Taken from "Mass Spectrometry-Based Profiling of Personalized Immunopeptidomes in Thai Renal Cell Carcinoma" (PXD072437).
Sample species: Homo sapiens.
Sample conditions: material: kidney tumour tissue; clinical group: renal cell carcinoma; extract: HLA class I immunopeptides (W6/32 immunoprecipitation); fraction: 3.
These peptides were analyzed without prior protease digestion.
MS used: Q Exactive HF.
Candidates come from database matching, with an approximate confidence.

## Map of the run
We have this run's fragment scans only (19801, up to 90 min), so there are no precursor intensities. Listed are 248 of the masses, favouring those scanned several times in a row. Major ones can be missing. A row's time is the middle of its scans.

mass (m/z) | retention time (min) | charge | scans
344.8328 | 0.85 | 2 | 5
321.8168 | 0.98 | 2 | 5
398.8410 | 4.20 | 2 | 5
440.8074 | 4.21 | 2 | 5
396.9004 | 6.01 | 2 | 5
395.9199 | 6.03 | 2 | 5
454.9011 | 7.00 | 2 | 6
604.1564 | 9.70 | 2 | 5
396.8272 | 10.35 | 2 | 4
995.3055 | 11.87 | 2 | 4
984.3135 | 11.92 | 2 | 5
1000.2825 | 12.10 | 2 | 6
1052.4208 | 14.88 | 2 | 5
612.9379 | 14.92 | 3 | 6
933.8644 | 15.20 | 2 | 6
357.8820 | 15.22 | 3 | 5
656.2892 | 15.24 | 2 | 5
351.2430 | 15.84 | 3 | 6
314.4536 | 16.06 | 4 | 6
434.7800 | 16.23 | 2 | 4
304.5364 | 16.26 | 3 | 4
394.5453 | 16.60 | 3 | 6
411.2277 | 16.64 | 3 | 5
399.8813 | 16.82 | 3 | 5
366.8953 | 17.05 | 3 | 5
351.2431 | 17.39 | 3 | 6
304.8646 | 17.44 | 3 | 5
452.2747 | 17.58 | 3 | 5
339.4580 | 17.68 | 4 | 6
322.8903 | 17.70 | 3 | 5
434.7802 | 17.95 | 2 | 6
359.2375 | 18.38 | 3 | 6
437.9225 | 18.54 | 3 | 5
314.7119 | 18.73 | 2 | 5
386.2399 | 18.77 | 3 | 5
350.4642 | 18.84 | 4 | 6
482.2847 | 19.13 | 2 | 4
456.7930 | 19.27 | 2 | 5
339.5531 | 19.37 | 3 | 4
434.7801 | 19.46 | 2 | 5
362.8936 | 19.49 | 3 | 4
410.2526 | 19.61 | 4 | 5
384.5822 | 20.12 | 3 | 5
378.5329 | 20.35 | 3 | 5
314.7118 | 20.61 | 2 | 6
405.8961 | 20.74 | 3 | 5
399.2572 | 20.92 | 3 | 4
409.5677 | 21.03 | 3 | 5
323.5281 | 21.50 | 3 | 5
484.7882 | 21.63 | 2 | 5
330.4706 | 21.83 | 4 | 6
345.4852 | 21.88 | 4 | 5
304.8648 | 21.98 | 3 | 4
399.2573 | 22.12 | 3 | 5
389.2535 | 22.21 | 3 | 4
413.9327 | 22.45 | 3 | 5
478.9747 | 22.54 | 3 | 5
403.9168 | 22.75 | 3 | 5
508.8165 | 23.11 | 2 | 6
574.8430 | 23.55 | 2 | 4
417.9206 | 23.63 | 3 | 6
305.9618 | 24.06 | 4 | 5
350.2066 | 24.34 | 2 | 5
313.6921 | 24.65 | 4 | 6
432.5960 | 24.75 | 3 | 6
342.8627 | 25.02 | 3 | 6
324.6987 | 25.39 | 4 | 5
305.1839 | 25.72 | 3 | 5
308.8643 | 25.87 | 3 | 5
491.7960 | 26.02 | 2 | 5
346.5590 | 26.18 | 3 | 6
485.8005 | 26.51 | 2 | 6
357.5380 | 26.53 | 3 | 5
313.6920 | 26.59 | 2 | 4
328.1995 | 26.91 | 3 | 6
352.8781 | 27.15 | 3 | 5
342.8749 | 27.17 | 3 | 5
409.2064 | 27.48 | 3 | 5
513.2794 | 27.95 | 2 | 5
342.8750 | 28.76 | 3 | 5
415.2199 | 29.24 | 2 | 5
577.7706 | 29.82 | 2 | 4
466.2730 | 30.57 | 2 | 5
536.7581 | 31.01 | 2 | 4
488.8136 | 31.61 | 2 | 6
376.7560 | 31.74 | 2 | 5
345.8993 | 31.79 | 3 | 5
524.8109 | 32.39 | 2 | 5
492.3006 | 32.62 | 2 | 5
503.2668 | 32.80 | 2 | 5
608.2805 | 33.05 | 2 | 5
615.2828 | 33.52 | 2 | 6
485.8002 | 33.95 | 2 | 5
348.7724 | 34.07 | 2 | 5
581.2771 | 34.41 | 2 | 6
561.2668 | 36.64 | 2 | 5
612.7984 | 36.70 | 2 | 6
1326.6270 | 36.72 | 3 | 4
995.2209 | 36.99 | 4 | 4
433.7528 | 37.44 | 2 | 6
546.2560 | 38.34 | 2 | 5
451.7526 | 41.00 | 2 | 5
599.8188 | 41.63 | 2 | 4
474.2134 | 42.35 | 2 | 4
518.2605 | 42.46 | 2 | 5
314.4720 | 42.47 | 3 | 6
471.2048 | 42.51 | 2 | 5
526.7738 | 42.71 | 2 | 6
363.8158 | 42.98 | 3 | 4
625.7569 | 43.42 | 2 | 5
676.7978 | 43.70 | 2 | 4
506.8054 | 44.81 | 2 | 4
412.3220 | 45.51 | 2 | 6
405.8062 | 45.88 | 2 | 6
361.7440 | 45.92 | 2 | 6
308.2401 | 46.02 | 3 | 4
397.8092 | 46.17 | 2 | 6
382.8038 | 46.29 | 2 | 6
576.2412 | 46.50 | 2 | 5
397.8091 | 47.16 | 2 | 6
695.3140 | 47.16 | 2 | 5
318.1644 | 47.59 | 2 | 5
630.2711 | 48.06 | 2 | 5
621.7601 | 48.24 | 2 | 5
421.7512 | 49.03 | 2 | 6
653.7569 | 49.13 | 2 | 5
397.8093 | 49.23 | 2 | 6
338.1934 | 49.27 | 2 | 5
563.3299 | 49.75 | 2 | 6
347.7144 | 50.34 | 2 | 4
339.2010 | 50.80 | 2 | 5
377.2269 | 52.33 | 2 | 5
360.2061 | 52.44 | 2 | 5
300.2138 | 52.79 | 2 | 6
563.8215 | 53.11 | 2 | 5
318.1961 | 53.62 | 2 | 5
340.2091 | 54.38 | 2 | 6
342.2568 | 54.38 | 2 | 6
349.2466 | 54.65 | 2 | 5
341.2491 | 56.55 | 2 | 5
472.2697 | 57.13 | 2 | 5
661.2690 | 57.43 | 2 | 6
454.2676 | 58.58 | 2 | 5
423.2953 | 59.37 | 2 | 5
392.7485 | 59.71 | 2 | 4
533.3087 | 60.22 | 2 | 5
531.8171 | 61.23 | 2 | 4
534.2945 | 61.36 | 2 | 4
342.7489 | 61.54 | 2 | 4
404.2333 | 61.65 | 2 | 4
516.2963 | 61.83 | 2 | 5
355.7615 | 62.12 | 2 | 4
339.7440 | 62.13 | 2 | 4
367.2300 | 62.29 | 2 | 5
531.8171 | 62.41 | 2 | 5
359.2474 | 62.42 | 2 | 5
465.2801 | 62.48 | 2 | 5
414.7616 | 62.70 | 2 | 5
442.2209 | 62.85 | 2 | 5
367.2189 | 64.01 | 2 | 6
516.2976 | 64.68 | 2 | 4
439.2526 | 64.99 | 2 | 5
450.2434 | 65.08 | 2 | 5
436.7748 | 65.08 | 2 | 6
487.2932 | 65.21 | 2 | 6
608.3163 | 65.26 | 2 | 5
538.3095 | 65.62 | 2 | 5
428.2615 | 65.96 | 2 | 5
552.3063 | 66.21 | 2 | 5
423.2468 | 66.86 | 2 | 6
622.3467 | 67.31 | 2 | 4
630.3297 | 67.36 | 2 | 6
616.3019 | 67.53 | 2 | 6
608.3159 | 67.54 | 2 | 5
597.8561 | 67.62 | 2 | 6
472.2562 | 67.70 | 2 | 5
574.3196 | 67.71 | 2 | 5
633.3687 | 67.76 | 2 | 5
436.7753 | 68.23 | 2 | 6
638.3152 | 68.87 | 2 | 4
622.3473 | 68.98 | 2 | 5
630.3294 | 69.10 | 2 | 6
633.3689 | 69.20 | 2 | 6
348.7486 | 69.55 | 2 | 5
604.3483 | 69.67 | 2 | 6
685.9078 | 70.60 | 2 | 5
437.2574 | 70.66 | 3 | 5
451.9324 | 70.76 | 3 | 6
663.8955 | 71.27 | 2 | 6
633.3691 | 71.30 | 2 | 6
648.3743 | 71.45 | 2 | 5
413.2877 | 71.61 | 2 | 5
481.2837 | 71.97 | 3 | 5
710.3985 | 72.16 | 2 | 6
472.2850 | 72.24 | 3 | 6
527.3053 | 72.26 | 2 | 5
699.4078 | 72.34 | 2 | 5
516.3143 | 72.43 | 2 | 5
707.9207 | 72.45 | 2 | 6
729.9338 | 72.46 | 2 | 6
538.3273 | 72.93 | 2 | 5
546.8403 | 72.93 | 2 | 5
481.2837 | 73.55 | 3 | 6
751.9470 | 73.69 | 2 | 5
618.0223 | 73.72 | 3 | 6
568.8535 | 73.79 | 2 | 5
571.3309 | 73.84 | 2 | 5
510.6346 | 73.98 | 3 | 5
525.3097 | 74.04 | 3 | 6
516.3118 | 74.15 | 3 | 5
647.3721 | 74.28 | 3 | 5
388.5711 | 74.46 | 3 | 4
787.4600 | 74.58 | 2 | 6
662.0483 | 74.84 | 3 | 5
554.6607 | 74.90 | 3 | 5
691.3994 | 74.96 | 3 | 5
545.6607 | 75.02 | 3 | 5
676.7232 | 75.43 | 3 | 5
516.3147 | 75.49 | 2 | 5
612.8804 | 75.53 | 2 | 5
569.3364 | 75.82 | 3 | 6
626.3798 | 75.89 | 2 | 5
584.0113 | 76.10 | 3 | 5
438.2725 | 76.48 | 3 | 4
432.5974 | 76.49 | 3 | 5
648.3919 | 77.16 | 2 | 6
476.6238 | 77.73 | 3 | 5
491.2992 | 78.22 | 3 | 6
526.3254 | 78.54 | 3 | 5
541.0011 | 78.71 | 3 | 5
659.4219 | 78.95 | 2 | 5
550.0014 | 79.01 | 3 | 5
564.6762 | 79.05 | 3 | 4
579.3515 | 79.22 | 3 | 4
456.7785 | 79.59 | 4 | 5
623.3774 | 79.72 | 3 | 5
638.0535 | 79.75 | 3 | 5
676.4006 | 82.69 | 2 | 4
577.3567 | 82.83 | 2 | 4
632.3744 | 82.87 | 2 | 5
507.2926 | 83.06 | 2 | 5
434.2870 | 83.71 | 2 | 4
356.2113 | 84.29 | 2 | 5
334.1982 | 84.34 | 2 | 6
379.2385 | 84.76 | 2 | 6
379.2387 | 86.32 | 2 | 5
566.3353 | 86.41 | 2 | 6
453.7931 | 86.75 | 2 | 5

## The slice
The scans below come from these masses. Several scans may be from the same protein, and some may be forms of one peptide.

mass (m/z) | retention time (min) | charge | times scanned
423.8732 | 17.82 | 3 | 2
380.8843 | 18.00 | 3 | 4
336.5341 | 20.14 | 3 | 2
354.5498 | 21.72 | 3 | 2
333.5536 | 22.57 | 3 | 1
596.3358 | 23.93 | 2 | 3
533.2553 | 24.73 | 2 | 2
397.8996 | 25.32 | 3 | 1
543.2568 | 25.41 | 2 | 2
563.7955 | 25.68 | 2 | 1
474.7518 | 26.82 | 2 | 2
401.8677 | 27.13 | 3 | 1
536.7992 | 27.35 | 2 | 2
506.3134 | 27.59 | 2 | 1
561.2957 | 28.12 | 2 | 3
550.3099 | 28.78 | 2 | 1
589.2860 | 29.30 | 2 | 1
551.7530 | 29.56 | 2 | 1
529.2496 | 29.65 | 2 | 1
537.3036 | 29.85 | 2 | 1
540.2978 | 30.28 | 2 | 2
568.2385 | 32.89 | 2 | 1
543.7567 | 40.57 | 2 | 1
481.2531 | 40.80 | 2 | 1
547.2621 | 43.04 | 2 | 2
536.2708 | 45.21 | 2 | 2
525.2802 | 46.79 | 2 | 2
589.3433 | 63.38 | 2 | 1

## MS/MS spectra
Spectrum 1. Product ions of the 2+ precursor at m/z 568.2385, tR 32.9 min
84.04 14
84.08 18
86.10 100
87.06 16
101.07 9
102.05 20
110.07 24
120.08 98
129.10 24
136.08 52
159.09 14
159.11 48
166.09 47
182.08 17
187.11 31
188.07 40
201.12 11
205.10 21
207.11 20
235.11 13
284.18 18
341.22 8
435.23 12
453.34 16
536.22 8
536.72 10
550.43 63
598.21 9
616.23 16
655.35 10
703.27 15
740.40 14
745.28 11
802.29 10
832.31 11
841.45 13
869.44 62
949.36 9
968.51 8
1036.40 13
Possible peptides:
- VSFDSHEEW | 0.99
Peak assignments: {"y1 +W": 205.10, "y6": 802.29, "y7 +F": 949.36, "y8 +S": 1036.40, "b2 +VS": 187.11, "a2": 159.11, "imm E-H2O": 84.04, "imm E": 102.05, "imm H": 110.07, "imm F": 120.08, "imm W": 159.09}

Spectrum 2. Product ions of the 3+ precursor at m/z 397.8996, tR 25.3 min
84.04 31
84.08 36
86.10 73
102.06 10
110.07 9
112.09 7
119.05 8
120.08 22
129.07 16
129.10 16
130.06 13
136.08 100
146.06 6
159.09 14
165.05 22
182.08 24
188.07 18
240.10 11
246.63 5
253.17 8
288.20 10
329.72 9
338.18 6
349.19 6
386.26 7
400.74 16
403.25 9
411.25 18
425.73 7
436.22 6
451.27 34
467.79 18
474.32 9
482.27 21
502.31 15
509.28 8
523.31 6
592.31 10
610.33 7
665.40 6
Possible peptides:
- EQLRTIIRY | 0.99
Peak assignments: {"y1 +Y": 182.08, "y2 +R": 338.18, "y3 +I": 451.27, "y5 +TI": 665.40, "y6^2 +R": 411.25, "y7^2 +L": 467.79, "y8-NH3^2": 523.31, "b2-H2O": 240.10, "b4-H2O": 509.28, "b5-H2O": 610.33, "a1": 102.06, "imm E-H2O": 84.04, "imm L/I": 86.10, "imm R-NH3": 112.09, "imm Y": 136.08}

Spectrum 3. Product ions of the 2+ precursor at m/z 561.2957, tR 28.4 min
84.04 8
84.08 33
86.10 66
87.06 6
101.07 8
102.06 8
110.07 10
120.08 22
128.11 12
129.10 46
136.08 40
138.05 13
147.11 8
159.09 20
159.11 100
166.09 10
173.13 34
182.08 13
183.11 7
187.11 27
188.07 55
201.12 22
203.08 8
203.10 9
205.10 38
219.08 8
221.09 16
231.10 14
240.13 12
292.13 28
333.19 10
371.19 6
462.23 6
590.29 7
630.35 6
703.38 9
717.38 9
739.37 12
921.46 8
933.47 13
Possible peptides:
- VTSEKTALSW | 0.90
Peak assignments: {"y1 +W": 205.10, "y2 +S": 292.13, "y8": 921.46, "b2 +VT": 201.12, "b7": 717.38, "b2-H2O": 183.11, "a2": 173.13, "imm E-H2O": 84.04, "imm K-NH3": 84.08, "imm L/I": 86.10, "imm E": 102.06, "imm W": 159.09}

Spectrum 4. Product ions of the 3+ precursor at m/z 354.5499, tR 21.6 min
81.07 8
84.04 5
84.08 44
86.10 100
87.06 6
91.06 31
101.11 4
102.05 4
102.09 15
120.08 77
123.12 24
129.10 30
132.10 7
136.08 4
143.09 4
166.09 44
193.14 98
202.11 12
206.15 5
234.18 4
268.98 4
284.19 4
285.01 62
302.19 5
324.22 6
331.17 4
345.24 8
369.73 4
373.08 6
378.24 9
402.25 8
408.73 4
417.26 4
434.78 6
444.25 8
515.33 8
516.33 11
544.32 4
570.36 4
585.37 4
Possible peptides:
- KAIEKNVLF | 0.90
Peak assignments: {"y1 +F": 166.09, "y3 +VL": 378.24, "b5": 570.36, "a1": 101.11, "imm E-H2O": 84.04, "imm K-NH3": 84.08, "imm L/I": 86.10, "imm N": 87.06, "imm E": 102.05, "imm F": 120.08}

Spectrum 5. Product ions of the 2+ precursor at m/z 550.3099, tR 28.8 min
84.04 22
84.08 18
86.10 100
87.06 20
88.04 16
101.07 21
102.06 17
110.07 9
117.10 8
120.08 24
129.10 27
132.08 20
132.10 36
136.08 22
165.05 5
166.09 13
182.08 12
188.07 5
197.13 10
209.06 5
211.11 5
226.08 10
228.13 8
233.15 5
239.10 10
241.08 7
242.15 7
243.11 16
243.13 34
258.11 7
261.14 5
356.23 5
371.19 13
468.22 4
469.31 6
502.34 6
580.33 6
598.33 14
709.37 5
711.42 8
Possible peptides:
- NQNKLIQEL | 0.99
Peak assignments: {"y1 +L": 132.10, "y2 +E": 261.14, "b2 +NQ": 243.11, "b4^2 +NK": 243.13, "b5 +L": 598.33, "b6 +I": 711.42, "y3-H2O": 371.19, "b2-NH3": 226.08, "b4-NH3": 468.22, "b5-H2O": 580.33, "a1": 87.06, "IQ internal": 242.15, "QE internal": 258.11, "NKL internal": 356.23, "NKLI internal": 469.31, "imm E-H2O": 84.04, "imm K-NH3": 84.08, "imm L/I": 86.10, "imm Q": 101.07, "imm E": 102.06}

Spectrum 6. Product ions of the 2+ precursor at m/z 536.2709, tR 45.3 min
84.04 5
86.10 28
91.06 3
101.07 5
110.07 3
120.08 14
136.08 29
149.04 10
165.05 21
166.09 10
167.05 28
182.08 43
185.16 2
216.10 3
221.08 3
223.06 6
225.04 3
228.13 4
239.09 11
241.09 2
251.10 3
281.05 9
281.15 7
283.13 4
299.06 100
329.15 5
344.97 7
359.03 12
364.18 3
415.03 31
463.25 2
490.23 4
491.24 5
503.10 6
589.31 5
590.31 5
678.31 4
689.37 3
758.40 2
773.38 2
Possible peptides:
- VQAESYLVY | 0.99
Peak assignments: {"y1 +Y": 182.08, "y2 +V": 281.15, "y6": 773.38, "b2 +VQ": 228.13, "b6": 678.31, "QAE internal": 329.15, "SYL internal": 364.18, "SYLV internal": 463.25, "imm E-H2O": 84.04, "imm L/I": 86.10, "imm Q": 101.07, "imm Y": 136.08}

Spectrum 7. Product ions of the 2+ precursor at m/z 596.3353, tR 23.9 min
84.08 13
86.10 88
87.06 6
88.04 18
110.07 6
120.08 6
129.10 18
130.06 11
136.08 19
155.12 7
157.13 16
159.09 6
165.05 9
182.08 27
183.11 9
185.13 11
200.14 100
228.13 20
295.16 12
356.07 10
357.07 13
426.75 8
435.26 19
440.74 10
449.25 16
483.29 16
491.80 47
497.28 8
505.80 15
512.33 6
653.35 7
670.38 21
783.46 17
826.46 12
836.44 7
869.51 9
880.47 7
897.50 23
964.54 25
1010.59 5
Possible peptides:
- NIKRWQAIY | 0.99
Peak assignments: {"y1 +Y": 182.08, "y2 +I": 295.16, "y6": 836.44, "y7 +K": 964.54, "b2 +NI": 228.13, "b4 +KR": 512.33, "b6 +WQ": 826.46, "b7 +A": 897.50, "b7^2": 449.25, "b8 +I": 1010.59, "b8^2": 505.80, "b7-NH3": 880.47, "b7-NH3^2": 440.74, "b8-NH3^2": 497.28, "a1": 87.06, "a2": 200.14, "a7": 869.51, "AI-CO internal": 157.13, "AI internal": 185.13, "imm K-NH3": 84.08, "imm L/I": 86.10, "imm Y": 136.08, "imm W": 159.09}

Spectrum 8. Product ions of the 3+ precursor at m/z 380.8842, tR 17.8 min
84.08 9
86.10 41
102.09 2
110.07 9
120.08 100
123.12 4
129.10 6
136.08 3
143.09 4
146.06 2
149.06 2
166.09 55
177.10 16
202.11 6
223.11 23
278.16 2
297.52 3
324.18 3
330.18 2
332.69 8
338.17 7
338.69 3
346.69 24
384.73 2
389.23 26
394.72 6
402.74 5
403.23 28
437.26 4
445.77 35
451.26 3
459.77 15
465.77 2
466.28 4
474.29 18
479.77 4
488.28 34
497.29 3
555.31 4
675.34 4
Possible peptides:
- NQRRHLLGF | 0.99
Peak assignments: {"y1 +F": 166.09, "y2 +G": 223.11, "b4": 555.31, "b4^2": 278.16, "b5^2 +H": 346.69, "b6^2 +L": 403.23, "b7^2 +L": 459.77, "b8^2 +G": 488.28, "b5-NH3": 675.34, "b5-NH3^2": 338.17, "b6-NH3^2": 394.72, "b7-NH3^2": 451.26, "b8-NH3^2": 479.77, "imm L/I": 86.10, "imm H": 110.07, "imm F": 120.08}

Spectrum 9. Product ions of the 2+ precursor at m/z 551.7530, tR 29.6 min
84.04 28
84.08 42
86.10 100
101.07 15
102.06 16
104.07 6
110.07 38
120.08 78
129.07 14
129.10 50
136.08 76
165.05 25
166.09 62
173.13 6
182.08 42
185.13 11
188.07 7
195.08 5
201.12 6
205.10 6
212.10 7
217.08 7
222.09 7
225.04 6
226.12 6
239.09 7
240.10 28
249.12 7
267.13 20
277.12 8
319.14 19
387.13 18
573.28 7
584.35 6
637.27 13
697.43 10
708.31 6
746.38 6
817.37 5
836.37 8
Possible peptides:
- [-17.0265]-QQM[+15.9949]LHAQTF | 0.99
Peak assignments: {"y1 +F": 166.09, "y2 +T": 267.13, "b2 +[-17.0265]-QQ": 240.10, "b3 +M[+15.9949]": 387.13, "b5 +LH": 637.27, "b5^2": 319.14, "b6 +A": 708.31, "b7 +Q": 836.37, "y2-H2O": 249.12, "b2-H2O": 222.09, "b5-CH4SO": 573.28, "a1": 84.04, "a2": 212.10, "imm L/I": 86.10, "imm Q": 101.07, "imm H": 110.07, "imm F": 120.08}

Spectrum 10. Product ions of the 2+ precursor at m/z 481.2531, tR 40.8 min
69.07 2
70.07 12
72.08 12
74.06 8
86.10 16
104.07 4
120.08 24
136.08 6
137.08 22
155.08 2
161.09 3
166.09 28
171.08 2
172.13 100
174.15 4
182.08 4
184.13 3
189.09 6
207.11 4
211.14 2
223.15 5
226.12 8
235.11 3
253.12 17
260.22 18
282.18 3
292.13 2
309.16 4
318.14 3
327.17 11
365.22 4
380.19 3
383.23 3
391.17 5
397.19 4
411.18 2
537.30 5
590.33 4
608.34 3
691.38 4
Possible peptides:
- PQTPLATSF | 0.99
Peak assignments: {"y1 +F": 166.09, "y2 +S": 253.12, "b2 +PQ": 226.12, "b3 +T": 327.17, "b5 +PL": 537.30, "b6 +A": 608.34, "y2-H2O": 235.11, "b3-H2O": 309.16, "b6-H2O": 590.33, "b7-H2O": 691.38, "PLA internal": 282.18, "TPLA internal": 383.23, "imm P": 70.07, "imm T": 74.06, "imm L/I": 86.10, "imm F": 120.08}

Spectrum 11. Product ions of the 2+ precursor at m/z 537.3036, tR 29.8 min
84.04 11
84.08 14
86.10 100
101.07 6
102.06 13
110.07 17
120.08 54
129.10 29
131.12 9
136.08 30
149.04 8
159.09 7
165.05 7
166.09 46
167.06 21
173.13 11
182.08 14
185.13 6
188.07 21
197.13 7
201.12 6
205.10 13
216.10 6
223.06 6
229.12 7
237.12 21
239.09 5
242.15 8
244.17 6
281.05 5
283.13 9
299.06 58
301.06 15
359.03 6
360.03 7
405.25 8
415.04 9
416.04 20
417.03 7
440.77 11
Possible peptides:
- [-17.0265]-QIKNKEIAF | 0.70
- another sequence or form | 0.30
Peak assignments: {"y1 +F": 166.09, "y2 +A": 237.12, "a1": 84.04, "a2": 197.13, "imm K-NH3": 84.08, "imm L/I": 86.10, "imm Q": 101.07, "imm E": 102.06, "imm F": 120.08}

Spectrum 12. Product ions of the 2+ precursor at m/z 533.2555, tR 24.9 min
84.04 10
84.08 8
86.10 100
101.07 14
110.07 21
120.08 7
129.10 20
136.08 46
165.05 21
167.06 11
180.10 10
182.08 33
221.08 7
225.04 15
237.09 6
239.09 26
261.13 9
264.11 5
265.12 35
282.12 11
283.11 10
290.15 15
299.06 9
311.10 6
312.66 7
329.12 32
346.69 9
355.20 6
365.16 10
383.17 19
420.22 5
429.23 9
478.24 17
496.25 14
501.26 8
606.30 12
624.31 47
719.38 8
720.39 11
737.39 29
Possible peptides:
- GSHTIQIM[+15.9949]Y | 0.99
Peak assignments: {"y1 +Y": 182.08, "y2 +M[+15.9949]": 329.12, "b3 +GSH": 282.12, "b4 +T": 383.17, "b5 +I": 496.25, "b6 +Q": 624.31, "b6^2": 312.66, "b7 +I": 737.39, "y2-CH4SO": 265.12, "y2-H2O": 311.10, "y6-CH4SO": 720.39, "b3-H2O": 264.11, "b4-H2O": 365.16, "b5-H2O": 478.24, "b6-H2O": 606.30, "b7-H2O": 719.38, "precursor-CH4SO^2": 501.26, "IM[+15.9949] internal": 261.13, "imm Q-NH3": 84.04, "imm L/I": 86.10, "imm Q": 101.07, "imm H": 110.07, "imm Y": 136.08}

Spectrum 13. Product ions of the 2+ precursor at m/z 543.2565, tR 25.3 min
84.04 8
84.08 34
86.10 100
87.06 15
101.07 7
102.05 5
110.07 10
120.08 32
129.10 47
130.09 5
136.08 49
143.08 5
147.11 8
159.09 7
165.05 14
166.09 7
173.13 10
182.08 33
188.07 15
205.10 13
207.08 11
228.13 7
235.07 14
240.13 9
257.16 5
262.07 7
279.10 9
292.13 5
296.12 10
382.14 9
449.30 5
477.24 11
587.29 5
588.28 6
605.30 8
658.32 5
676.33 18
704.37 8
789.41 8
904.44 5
Possible peptides:
- M[+15.9949]SFVQKGSW | 0.99
Peak assignments: {"y1 +W": 205.10, "y2 +S": 292.13, "y4 +KG": 477.24, "y5 +Q": 605.30, "y6 +V": 704.37, "b2 +M[+15.9949]S": 235.07, "b3 +F": 382.14, "y5-H2O": 587.29, "y5-NH3": 588.28, "a2": 207.08, "imm Q-NH3": 84.04, "imm K-NH3": 84.08, "imm Q": 101.07, "imm F": 120.08, "imm W": 159.09}

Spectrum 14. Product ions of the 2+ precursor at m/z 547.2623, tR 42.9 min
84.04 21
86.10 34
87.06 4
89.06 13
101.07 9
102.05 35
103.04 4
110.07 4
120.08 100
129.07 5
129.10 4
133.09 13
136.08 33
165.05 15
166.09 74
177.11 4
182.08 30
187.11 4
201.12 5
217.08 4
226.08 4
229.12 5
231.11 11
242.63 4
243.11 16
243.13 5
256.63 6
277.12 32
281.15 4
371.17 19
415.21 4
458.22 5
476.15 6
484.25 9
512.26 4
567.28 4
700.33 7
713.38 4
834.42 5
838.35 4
Possible peptides:
- NQQLTDVEF | 0.99
Peak assignments: {"y1 +F": 166.09, "b2 +NQ": 243.11, "b3 +Q": 371.17, "b4 +L": 484.25, "b6 +TD": 700.33, "y2-H2O": 277.12, "b2-NH3": 226.08, "b5-H2O": 567.28, "a1": 87.06, "VE-CO internal": 201.12, "TD internal": 217.08, "VE internal": 229.12, "QLTD internal": 458.22, "imm E-H2O": 84.04, "imm L/I": 86.10, "imm Q": 101.07, "imm E": 102.05, "imm F": 120.08}

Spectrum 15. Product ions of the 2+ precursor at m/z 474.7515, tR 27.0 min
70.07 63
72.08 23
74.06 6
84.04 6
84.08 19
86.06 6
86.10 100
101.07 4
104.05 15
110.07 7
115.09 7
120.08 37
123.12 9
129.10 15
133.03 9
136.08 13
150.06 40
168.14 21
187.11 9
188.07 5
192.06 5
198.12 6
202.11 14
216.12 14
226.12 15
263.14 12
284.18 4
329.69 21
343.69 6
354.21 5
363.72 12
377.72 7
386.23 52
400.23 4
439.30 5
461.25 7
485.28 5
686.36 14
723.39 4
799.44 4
Possible peptides:
- PQKAGGFLM | 0.98
Peak assignments: {"y1 +M": 150.06, "y2 +L": 263.14, "y7": 723.39, "b2 +PQ": 226.12, "b3 +K": 354.21, "b7": 686.36, "b7^2": 343.69, "b8 +L": 799.44, "b8^2": 400.23, "a2": 198.12, "imm P": 70.07, "imm Q-NH3": 84.04, "imm K-NH3": 84.08, "imm L/I": 86.10, "imm Q": 101.07, "imm M": 104.05, "imm F": 120.08}

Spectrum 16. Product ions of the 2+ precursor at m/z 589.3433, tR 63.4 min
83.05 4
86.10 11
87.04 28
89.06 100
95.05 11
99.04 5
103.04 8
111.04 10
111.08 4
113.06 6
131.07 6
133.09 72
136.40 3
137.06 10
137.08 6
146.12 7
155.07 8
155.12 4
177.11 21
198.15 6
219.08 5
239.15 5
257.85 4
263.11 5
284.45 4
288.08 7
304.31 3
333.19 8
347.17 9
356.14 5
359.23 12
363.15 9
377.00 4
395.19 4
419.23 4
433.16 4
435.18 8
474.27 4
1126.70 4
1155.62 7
Possible peptides: no confident match

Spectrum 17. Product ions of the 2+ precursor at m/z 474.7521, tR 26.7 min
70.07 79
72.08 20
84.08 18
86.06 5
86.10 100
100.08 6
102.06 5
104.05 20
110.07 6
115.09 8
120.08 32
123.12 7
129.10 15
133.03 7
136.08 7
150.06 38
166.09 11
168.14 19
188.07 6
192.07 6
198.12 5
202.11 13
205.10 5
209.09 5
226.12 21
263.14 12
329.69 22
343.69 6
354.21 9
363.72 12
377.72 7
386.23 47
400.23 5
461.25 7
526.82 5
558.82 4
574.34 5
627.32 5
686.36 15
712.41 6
The same precursor as scan 15 and at about the same time. Recurring here: that scan's b2, b3, b7, b7^2, b8^2, y1 and y2.
Possible peptides:
- PQKAGGFLM | 0.99
Peak assignments: {"y1 +M": 150.06, "y2 +L": 263.14, "b2 +PQ": 226.12, "b3 +K": 354.21, "b7": 686.36, "b7^2": 343.69, "b8^2 +L": 400.23, "b2-NH3": 209.09, "a2": 198.12, "GF internal": 205.10, "imm P": 70.07, "imm K-NH3": 84.08, "imm L/I": 86.10, "imm M": 104.05, "imm F": 120.08}

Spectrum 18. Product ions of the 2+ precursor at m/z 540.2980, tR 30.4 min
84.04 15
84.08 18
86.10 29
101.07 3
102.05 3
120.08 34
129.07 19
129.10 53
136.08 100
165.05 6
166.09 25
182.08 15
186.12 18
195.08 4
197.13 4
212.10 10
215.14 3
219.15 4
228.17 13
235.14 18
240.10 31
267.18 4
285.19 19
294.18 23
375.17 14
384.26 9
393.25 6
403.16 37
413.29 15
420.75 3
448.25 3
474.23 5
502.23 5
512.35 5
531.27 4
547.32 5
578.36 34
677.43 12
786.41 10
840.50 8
Possible peptides:
- [-17.0265]-QQYVGKVKF | 0.99
Peak assignments: {"y1 +F": 166.09, "y2 +K": 294.18, "y3 +V": 393.25, "y5 +GK": 578.36, "y6 +V": 677.43, "y7 +Y": 840.50, "y7^2": 420.75, "b2 +[-17.0265]-QQ": 240.10, "b3 +Y": 403.16, "b4 +V": 502.23, "b7 +GKV": 786.41, "a1": 84.04, "a2": 212.10, "a3": 375.17, "a4": 474.23, "GK internal": 186.12, "KV internal": 228.17, "VGK internal": 285.19, "VGKV internal": 384.26, "GKVK internal": 413.29, "YVGK internal": 448.25, "imm K-NH3": 84.08, "imm Q": 101.07, "imm F": 120.08, "imm Y": 136.08}

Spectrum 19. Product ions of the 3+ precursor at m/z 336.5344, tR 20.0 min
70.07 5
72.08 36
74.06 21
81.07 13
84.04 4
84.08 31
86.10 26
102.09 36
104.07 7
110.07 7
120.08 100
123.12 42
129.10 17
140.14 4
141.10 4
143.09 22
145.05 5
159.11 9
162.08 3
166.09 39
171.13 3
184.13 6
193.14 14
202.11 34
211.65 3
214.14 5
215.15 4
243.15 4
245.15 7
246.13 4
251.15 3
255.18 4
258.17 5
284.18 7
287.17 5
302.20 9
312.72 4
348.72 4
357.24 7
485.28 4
Possible peptides:
- KQKGLSVTF | 0.90
Peak assignments: {"y1 +F": 166.09, "y7^3": 251.15, "b3^2 +KQK": 193.14, "b2-H2O^2": 120.08, "b3-H2O^2": 184.13, "imm V": 72.08, "imm T": 74.06, "imm Q-NH3": 84.04, "imm K-NH3": 84.08, "imm L/I": 86.10}

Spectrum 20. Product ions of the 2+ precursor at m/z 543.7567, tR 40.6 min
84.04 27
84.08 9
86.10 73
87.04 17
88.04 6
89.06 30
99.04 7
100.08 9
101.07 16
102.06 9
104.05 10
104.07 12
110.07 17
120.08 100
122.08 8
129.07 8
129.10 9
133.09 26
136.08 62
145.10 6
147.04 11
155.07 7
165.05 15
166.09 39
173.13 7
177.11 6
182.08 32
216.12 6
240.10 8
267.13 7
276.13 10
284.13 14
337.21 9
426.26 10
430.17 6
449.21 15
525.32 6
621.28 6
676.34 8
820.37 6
Against scan 9, the neutral mass is about 15.99 Da lighter. The peaks in common include scan 9's b2, y1 and y2. Moved by the same mass: that scan's b5 to 621.28, b7 to 820.37.
Possible peptides:
- [-17.0265]-QQMLHAQTF | 0.98
Peak assignments: {"y1 +F": 166.09, "y2 +T": 267.13, "b2 +[-17.0265]-QQ": 240.10, "b5 +MLH": 621.28, "b7 +AQ": 820.37, "a1": 84.04, "imm L/I": 86.10, "imm Q": 101.07, "imm M": 104.05, "imm H": 110.07, "imm F": 120.08}

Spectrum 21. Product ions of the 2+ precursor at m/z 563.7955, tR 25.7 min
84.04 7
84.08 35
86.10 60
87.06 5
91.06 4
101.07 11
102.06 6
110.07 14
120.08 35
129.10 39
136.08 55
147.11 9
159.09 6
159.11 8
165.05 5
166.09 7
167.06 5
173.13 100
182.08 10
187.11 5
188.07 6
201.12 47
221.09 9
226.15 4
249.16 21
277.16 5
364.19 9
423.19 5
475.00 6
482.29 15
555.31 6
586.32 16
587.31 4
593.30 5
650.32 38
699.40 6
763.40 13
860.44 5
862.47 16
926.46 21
Possible peptides:
- TVYIGGLM[+15.9949]EK | 0.99
Peak assignments: {"y1 +K": 147.11, "y3 +M[+15.9949]E": 423.19, "y5 +GL": 593.30, "y6 +G": 650.32, "y7 +I": 763.40, "y8 +Y": 926.46, "b2 +TV": 201.12, "b3 +Y": 364.19, "y1-H2O": 129.10, "y6-CH4SO": 586.32, "y7-CH4SO": 699.40, "y8-CH4SO": 862.47, "a2": 173.13, "YI-CO internal": 249.16, "YI internal": 277.16, "imm E-H2O": 84.04, "imm K-NH3": 84.08, "imm L/I": 86.10, "imm E": 102.06, "imm Y": 136.08, "y6-CH4SO 13C": 587.31}

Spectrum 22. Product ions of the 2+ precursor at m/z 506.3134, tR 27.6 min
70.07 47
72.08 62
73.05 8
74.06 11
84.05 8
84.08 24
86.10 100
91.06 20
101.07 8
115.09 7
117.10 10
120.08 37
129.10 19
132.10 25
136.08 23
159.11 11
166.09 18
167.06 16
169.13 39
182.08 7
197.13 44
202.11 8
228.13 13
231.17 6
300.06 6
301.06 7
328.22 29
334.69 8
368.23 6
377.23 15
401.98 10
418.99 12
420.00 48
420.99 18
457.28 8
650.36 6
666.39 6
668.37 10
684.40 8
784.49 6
Possible peptides:
- NLKTVQPVL | 0.70
- VQKQSIPVL | 0.15
Peak assignments under the best match: {"y1 +L": 132.10, "y2 +V": 231.17, "y3 +P": 328.22, "y7": 784.49, "b2 +NL": 228.13, "b4 +KT": 457.28, "b6 +VQ": 684.40, "b6-H2O": 666.39, "PV-CO internal": 169.13, "PV internal": 197.13, "imm P": 70.07, "imm V": 72.08, "imm T": 74.06, "imm Q-NH3": 84.05, "imm K-NH3": 84.08, "imm L/I": 86.10, "imm Q": 101.07}

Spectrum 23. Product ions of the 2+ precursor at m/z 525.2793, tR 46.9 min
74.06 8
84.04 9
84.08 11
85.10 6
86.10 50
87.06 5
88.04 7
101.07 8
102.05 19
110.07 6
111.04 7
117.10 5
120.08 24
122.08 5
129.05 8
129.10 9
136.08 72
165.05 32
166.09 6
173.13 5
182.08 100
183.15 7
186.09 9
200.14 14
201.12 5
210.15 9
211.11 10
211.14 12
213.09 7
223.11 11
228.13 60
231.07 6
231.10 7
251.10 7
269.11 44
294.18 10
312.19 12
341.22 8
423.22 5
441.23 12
Possible peptides:
- VQIPLTESY | 0.90
Peak assignments: {"y1 +Y": 182.08, "y2 +S": 269.11, "b2 +VQ": 228.13, "b3 +I": 341.22, "y2-H2O": 251.10, "b2-NH3": 211.11, "a2": 200.14, "IP-CO internal": 183.15, "IP internal": 211.14, "TE-H2O internal": 213.09, "TE internal": 231.10, "PLT-H2O internal": 294.18, "PLT internal": 312.19, "PLTE internal": 441.23, "imm T": 74.06, "imm E-H2O": 84.04, "imm L/I": 86.10, "imm Q": 101.07, "imm E": 102.05, "imm Y": 136.08}

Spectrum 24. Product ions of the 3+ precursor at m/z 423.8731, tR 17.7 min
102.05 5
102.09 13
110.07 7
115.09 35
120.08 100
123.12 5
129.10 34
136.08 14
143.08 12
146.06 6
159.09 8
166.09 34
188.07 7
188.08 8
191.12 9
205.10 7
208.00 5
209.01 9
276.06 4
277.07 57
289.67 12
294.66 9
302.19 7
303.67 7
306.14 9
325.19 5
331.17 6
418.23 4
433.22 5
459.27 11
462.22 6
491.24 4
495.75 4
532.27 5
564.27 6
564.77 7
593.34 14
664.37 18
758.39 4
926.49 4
Possible peptides:
- AAFDQRM[+15.9949]KTW | 0.90
Peak assignments: {"y1 +W": 205.10, "y2 +T": 306.14, "y6^2": 433.22, "y8^2 +FD": 564.27, "b2 +AA": 143.08, "y8-CH4SO^2": 532.27, "a2": 115.09, "imm F": 120.08, "imm W": 159.09, "y8^2 13C": 564.77}

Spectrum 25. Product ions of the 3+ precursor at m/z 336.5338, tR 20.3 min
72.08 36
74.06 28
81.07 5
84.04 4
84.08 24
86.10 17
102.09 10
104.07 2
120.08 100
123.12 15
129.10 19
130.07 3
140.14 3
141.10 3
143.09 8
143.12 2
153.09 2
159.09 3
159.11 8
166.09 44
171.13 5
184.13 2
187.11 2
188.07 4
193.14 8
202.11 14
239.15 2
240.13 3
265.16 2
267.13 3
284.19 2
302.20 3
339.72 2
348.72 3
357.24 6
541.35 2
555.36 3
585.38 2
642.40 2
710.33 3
Possible peptides:
- KQKGLSVTF | 0.85
- KKKAEGTVF | 0.15
Peak assignments under the best match: {"y1 +F": 166.09, "y2 +T": 267.13, "b5": 555.36, "b6 +S": 642.40, "b2-H2O": 239.15, "b2-NH3": 240.13, "b2-H2O^2": 120.08, "SV-CO internal": 159.11, "SV internal": 187.11, "imm V": 72.08, "imm T": 74.06, "imm Q-NH3": 84.04, "imm K-NH3": 84.08, "imm L/I": 86.10}

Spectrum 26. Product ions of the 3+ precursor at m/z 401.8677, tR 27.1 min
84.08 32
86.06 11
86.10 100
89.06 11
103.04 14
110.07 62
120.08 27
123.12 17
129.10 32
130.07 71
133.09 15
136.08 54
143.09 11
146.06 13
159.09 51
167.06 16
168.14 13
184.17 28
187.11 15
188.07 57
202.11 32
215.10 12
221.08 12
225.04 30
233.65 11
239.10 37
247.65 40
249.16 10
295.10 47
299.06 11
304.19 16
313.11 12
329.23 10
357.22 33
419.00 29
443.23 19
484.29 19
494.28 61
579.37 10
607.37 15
Possible peptides:
- RTVHLYDNW | 0.98
Peak assignments: {"b3 +RTV": 357.22, "b4 +H": 494.28, "b4^2": 247.65, "b5 +L": 607.37, "b5^2": 304.19, "b7^2 +YD": 443.23, "a3": 329.23, "a5": 579.37, "imm L/I": 86.10, "imm H": 110.07, "imm Y": 136.08, "imm W": 159.09}

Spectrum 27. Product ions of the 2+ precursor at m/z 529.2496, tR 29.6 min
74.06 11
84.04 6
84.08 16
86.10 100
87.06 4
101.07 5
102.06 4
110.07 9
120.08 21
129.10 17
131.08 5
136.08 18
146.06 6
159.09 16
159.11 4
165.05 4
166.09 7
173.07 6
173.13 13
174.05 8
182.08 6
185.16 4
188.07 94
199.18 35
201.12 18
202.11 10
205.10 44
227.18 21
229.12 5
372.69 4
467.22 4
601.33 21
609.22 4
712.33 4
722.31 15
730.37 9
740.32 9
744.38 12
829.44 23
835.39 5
Possible peptides:
- ISHEDGTLW | 0.99
Peak assignments: {"y1 +W": 205.10, "b2 +IS": 201.12, "b4 +HE": 467.22, "b7 +DGT": 740.32, "b7-H2O": 722.31, "b8-H2O": 835.39, "a2": 173.13, "a7": 712.33, "imm T": 74.06, "imm E-H2O": 84.04, "imm L/I": 86.10, "imm E": 102.06, "imm H": 110.07, "imm W": 159.09}

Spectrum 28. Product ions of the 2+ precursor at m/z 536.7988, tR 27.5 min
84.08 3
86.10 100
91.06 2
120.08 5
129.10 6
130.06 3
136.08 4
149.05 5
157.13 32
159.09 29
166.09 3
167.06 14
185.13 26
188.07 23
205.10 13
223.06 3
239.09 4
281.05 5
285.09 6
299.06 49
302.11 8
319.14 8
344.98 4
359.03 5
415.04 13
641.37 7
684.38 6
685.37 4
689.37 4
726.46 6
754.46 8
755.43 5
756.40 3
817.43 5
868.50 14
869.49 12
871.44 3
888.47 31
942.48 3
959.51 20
Possible peptides:
- IAAQRTINW | 0.99
Peak assignments: {"y1 +W": 205.10, "y2 +N": 319.14, "y5 +RTI": 689.37, "y6 +Q": 817.43, "y7 +A": 888.47, "y8 +A": 959.51, "b2 +IA": 185.13, "b6": 641.37, "b7 +I": 754.46, "b8 +N": 868.50, "y2-NH3": 302.11, "y7-NH3": 871.44, "y8-NH3": 942.48, "a2": 157.13, "a7": 726.46, "imm L/I": 86.10, "imm W": 159.09, "b8 13C": 869.49}

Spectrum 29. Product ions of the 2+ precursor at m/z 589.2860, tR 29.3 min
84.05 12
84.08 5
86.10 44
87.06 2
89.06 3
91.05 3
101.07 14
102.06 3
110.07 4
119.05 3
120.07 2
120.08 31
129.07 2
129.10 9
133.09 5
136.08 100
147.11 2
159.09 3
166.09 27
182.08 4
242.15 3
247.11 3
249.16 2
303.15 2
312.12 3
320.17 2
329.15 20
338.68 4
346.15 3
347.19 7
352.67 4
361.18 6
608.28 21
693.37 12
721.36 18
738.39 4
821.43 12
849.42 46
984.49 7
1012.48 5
Possible peptides:
- YRSSNLQYF | 0.99
Peak assignments: {"y1 +F": 166.09, "y2 +Y": 329.15, "b2 +YR": 320.17, "b5 +SSN": 608.28, "b6 +L": 721.36, "b6^2": 361.18, "b7 +Q": 849.42, "b8 +Y": 1012.48, "b2-NH3": 303.15, "b6-NH3^2": 352.67, "a6": 693.37, "a7": 821.43, "a8": 984.49, "LQ internal": 242.15, "imm Q-NH3": 84.05, "imm L/I": 86.10, "imm N": 87.06, "imm Q": 101.07, "imm F": 120.08, "imm Y": 136.08}

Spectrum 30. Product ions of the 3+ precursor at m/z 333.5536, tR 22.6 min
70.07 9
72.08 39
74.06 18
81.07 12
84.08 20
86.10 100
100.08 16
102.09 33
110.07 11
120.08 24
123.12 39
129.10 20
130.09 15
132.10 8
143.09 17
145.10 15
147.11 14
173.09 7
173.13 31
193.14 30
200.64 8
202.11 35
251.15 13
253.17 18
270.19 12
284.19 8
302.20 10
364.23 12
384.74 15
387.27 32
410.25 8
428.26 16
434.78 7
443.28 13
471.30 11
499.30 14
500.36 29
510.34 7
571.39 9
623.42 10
Possible peptides:
- IRASALRVL | 0.99
Peak assignments: {"y1 +L": 132.10, "y3 +RV": 387.27, "y4 +L": 500.36, "y5 +A": 571.39, "y8^2 +RAS": 443.28, "b2 +IR": 270.19, "b4 +AS": 428.26, "b5 +A": 499.30, "b7^2 +LR": 384.74, "b2-NH3": 253.17, "b4-H2O": 410.25, "a5": 471.30, "imm V": 72.08, "imm L/I": 86.10}

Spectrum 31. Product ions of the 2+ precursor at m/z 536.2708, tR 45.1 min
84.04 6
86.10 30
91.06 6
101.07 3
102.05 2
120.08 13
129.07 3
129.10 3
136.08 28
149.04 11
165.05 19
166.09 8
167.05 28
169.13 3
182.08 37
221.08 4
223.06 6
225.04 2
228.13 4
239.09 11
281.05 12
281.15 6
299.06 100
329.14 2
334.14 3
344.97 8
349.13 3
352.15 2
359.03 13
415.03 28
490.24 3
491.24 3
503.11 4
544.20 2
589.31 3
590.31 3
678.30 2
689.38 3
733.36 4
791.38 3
Same precursor as scan 6 and at about the same time. Recurring here: scan 6's b2, b6, y1 and y2.
Possible peptides:
- VQAESYLVY | 0.99
Peak assignments: {"y1 +Y": 182.08, "y2 +V": 281.15, "b2 +VQ": 228.13, "b6": 678.30, "QAE internal": 329.14, "imm E-H2O": 84.04, "imm L/I": 86.10, "imm Q": 101.07, "imm E": 102.05, "imm Y": 136.08}

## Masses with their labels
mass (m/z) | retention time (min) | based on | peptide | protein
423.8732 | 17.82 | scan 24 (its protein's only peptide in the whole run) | AAFDQRM[+15.9949]KTW | SNX1 (rests on one peptide)
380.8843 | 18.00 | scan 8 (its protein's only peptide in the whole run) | NQRRHLLGF | ATF6 (rests on one peptide)
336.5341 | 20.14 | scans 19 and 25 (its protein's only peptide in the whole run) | KQKGLSVTF | SETD3 (rests on one peptide)
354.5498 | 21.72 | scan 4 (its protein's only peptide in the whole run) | KAIEKNVLF | PRKAR1A (rests on one peptide)
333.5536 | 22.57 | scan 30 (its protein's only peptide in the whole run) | IRASALRVL | AP3B1 (or a close relative) (rests on one peptide)
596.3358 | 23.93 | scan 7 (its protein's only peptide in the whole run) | NIKRWQAIY | CAPNS1 (rests on one peptide)
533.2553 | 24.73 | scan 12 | GSHTIQIM[+15.9949]Y | HLA-A
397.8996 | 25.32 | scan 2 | EQLRTIIRY | BIRC6
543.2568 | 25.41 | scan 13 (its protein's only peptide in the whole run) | M[+15.9949]SFVQKGSW | COL3A1 (rests on one peptide)
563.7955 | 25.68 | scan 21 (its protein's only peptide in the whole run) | TVYIGGLM[+15.9949]EK | UGT3A1 (rests on one peptide)
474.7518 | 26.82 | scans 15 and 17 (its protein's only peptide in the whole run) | PQKAGGFLM | PGK1 (rests on one peptide)
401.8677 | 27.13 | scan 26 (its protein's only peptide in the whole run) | RTVHLYDNW | ELOVL7 (rests on one peptide)
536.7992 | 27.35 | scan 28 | IAAQRTINW | UBR4
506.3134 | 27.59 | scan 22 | NLKTVQPVL (uncertain) | -
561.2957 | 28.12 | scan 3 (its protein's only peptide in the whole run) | VTSEKTALSW | JMJD1C (rests on one peptide)
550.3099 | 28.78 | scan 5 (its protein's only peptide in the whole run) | NQNKLIQEL | EEA1 (rests on one peptide)
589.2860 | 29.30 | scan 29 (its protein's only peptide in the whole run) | YRSSNLQYF | HIP1 (rests on one peptide)
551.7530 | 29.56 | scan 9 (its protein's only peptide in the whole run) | [-17.0265]-QQM[+15.9949]LHAQTF | PGS1 (rests on one peptide)
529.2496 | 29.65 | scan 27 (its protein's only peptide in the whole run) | ISHEDGTLW | NUP188 (rests on one peptide)
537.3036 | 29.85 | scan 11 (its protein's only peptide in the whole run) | [-17.0265]-QIKNKEIAF (uncertain) | MTRF1, if the peptide is right (rests on one peptide)
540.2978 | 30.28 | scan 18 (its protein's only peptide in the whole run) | [-17.0265]-QQYVGKVKF | EMC1 (rests on one peptide)
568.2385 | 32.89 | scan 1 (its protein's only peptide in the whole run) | VSFDSHEEW | STX12 (rests on one peptide)
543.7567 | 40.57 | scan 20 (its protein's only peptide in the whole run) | [-17.0265]-QQMLHAQTF | PGS1 (rests on one peptide)
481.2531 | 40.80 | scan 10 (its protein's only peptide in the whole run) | PQTPLATSF | ARRDC3 (rests on one peptide)
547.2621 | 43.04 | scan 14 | NQQLTDVEF | UBR4
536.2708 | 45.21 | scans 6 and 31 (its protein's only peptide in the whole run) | VQAESYLVY | FAM120B (rests on one peptide)
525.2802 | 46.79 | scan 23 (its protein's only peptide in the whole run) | VQIPLTESY | KLRK1 (rests on one peptide)
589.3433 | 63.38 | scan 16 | unknown | -

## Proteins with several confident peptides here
- Scans 14 and 28: 2 peptides of E3 ubiquitin-protein ligase UBR4 (UBR4, Q5T4S7). These scans cover residues 2295-2303 and 3282-3290 of its 5183 residues.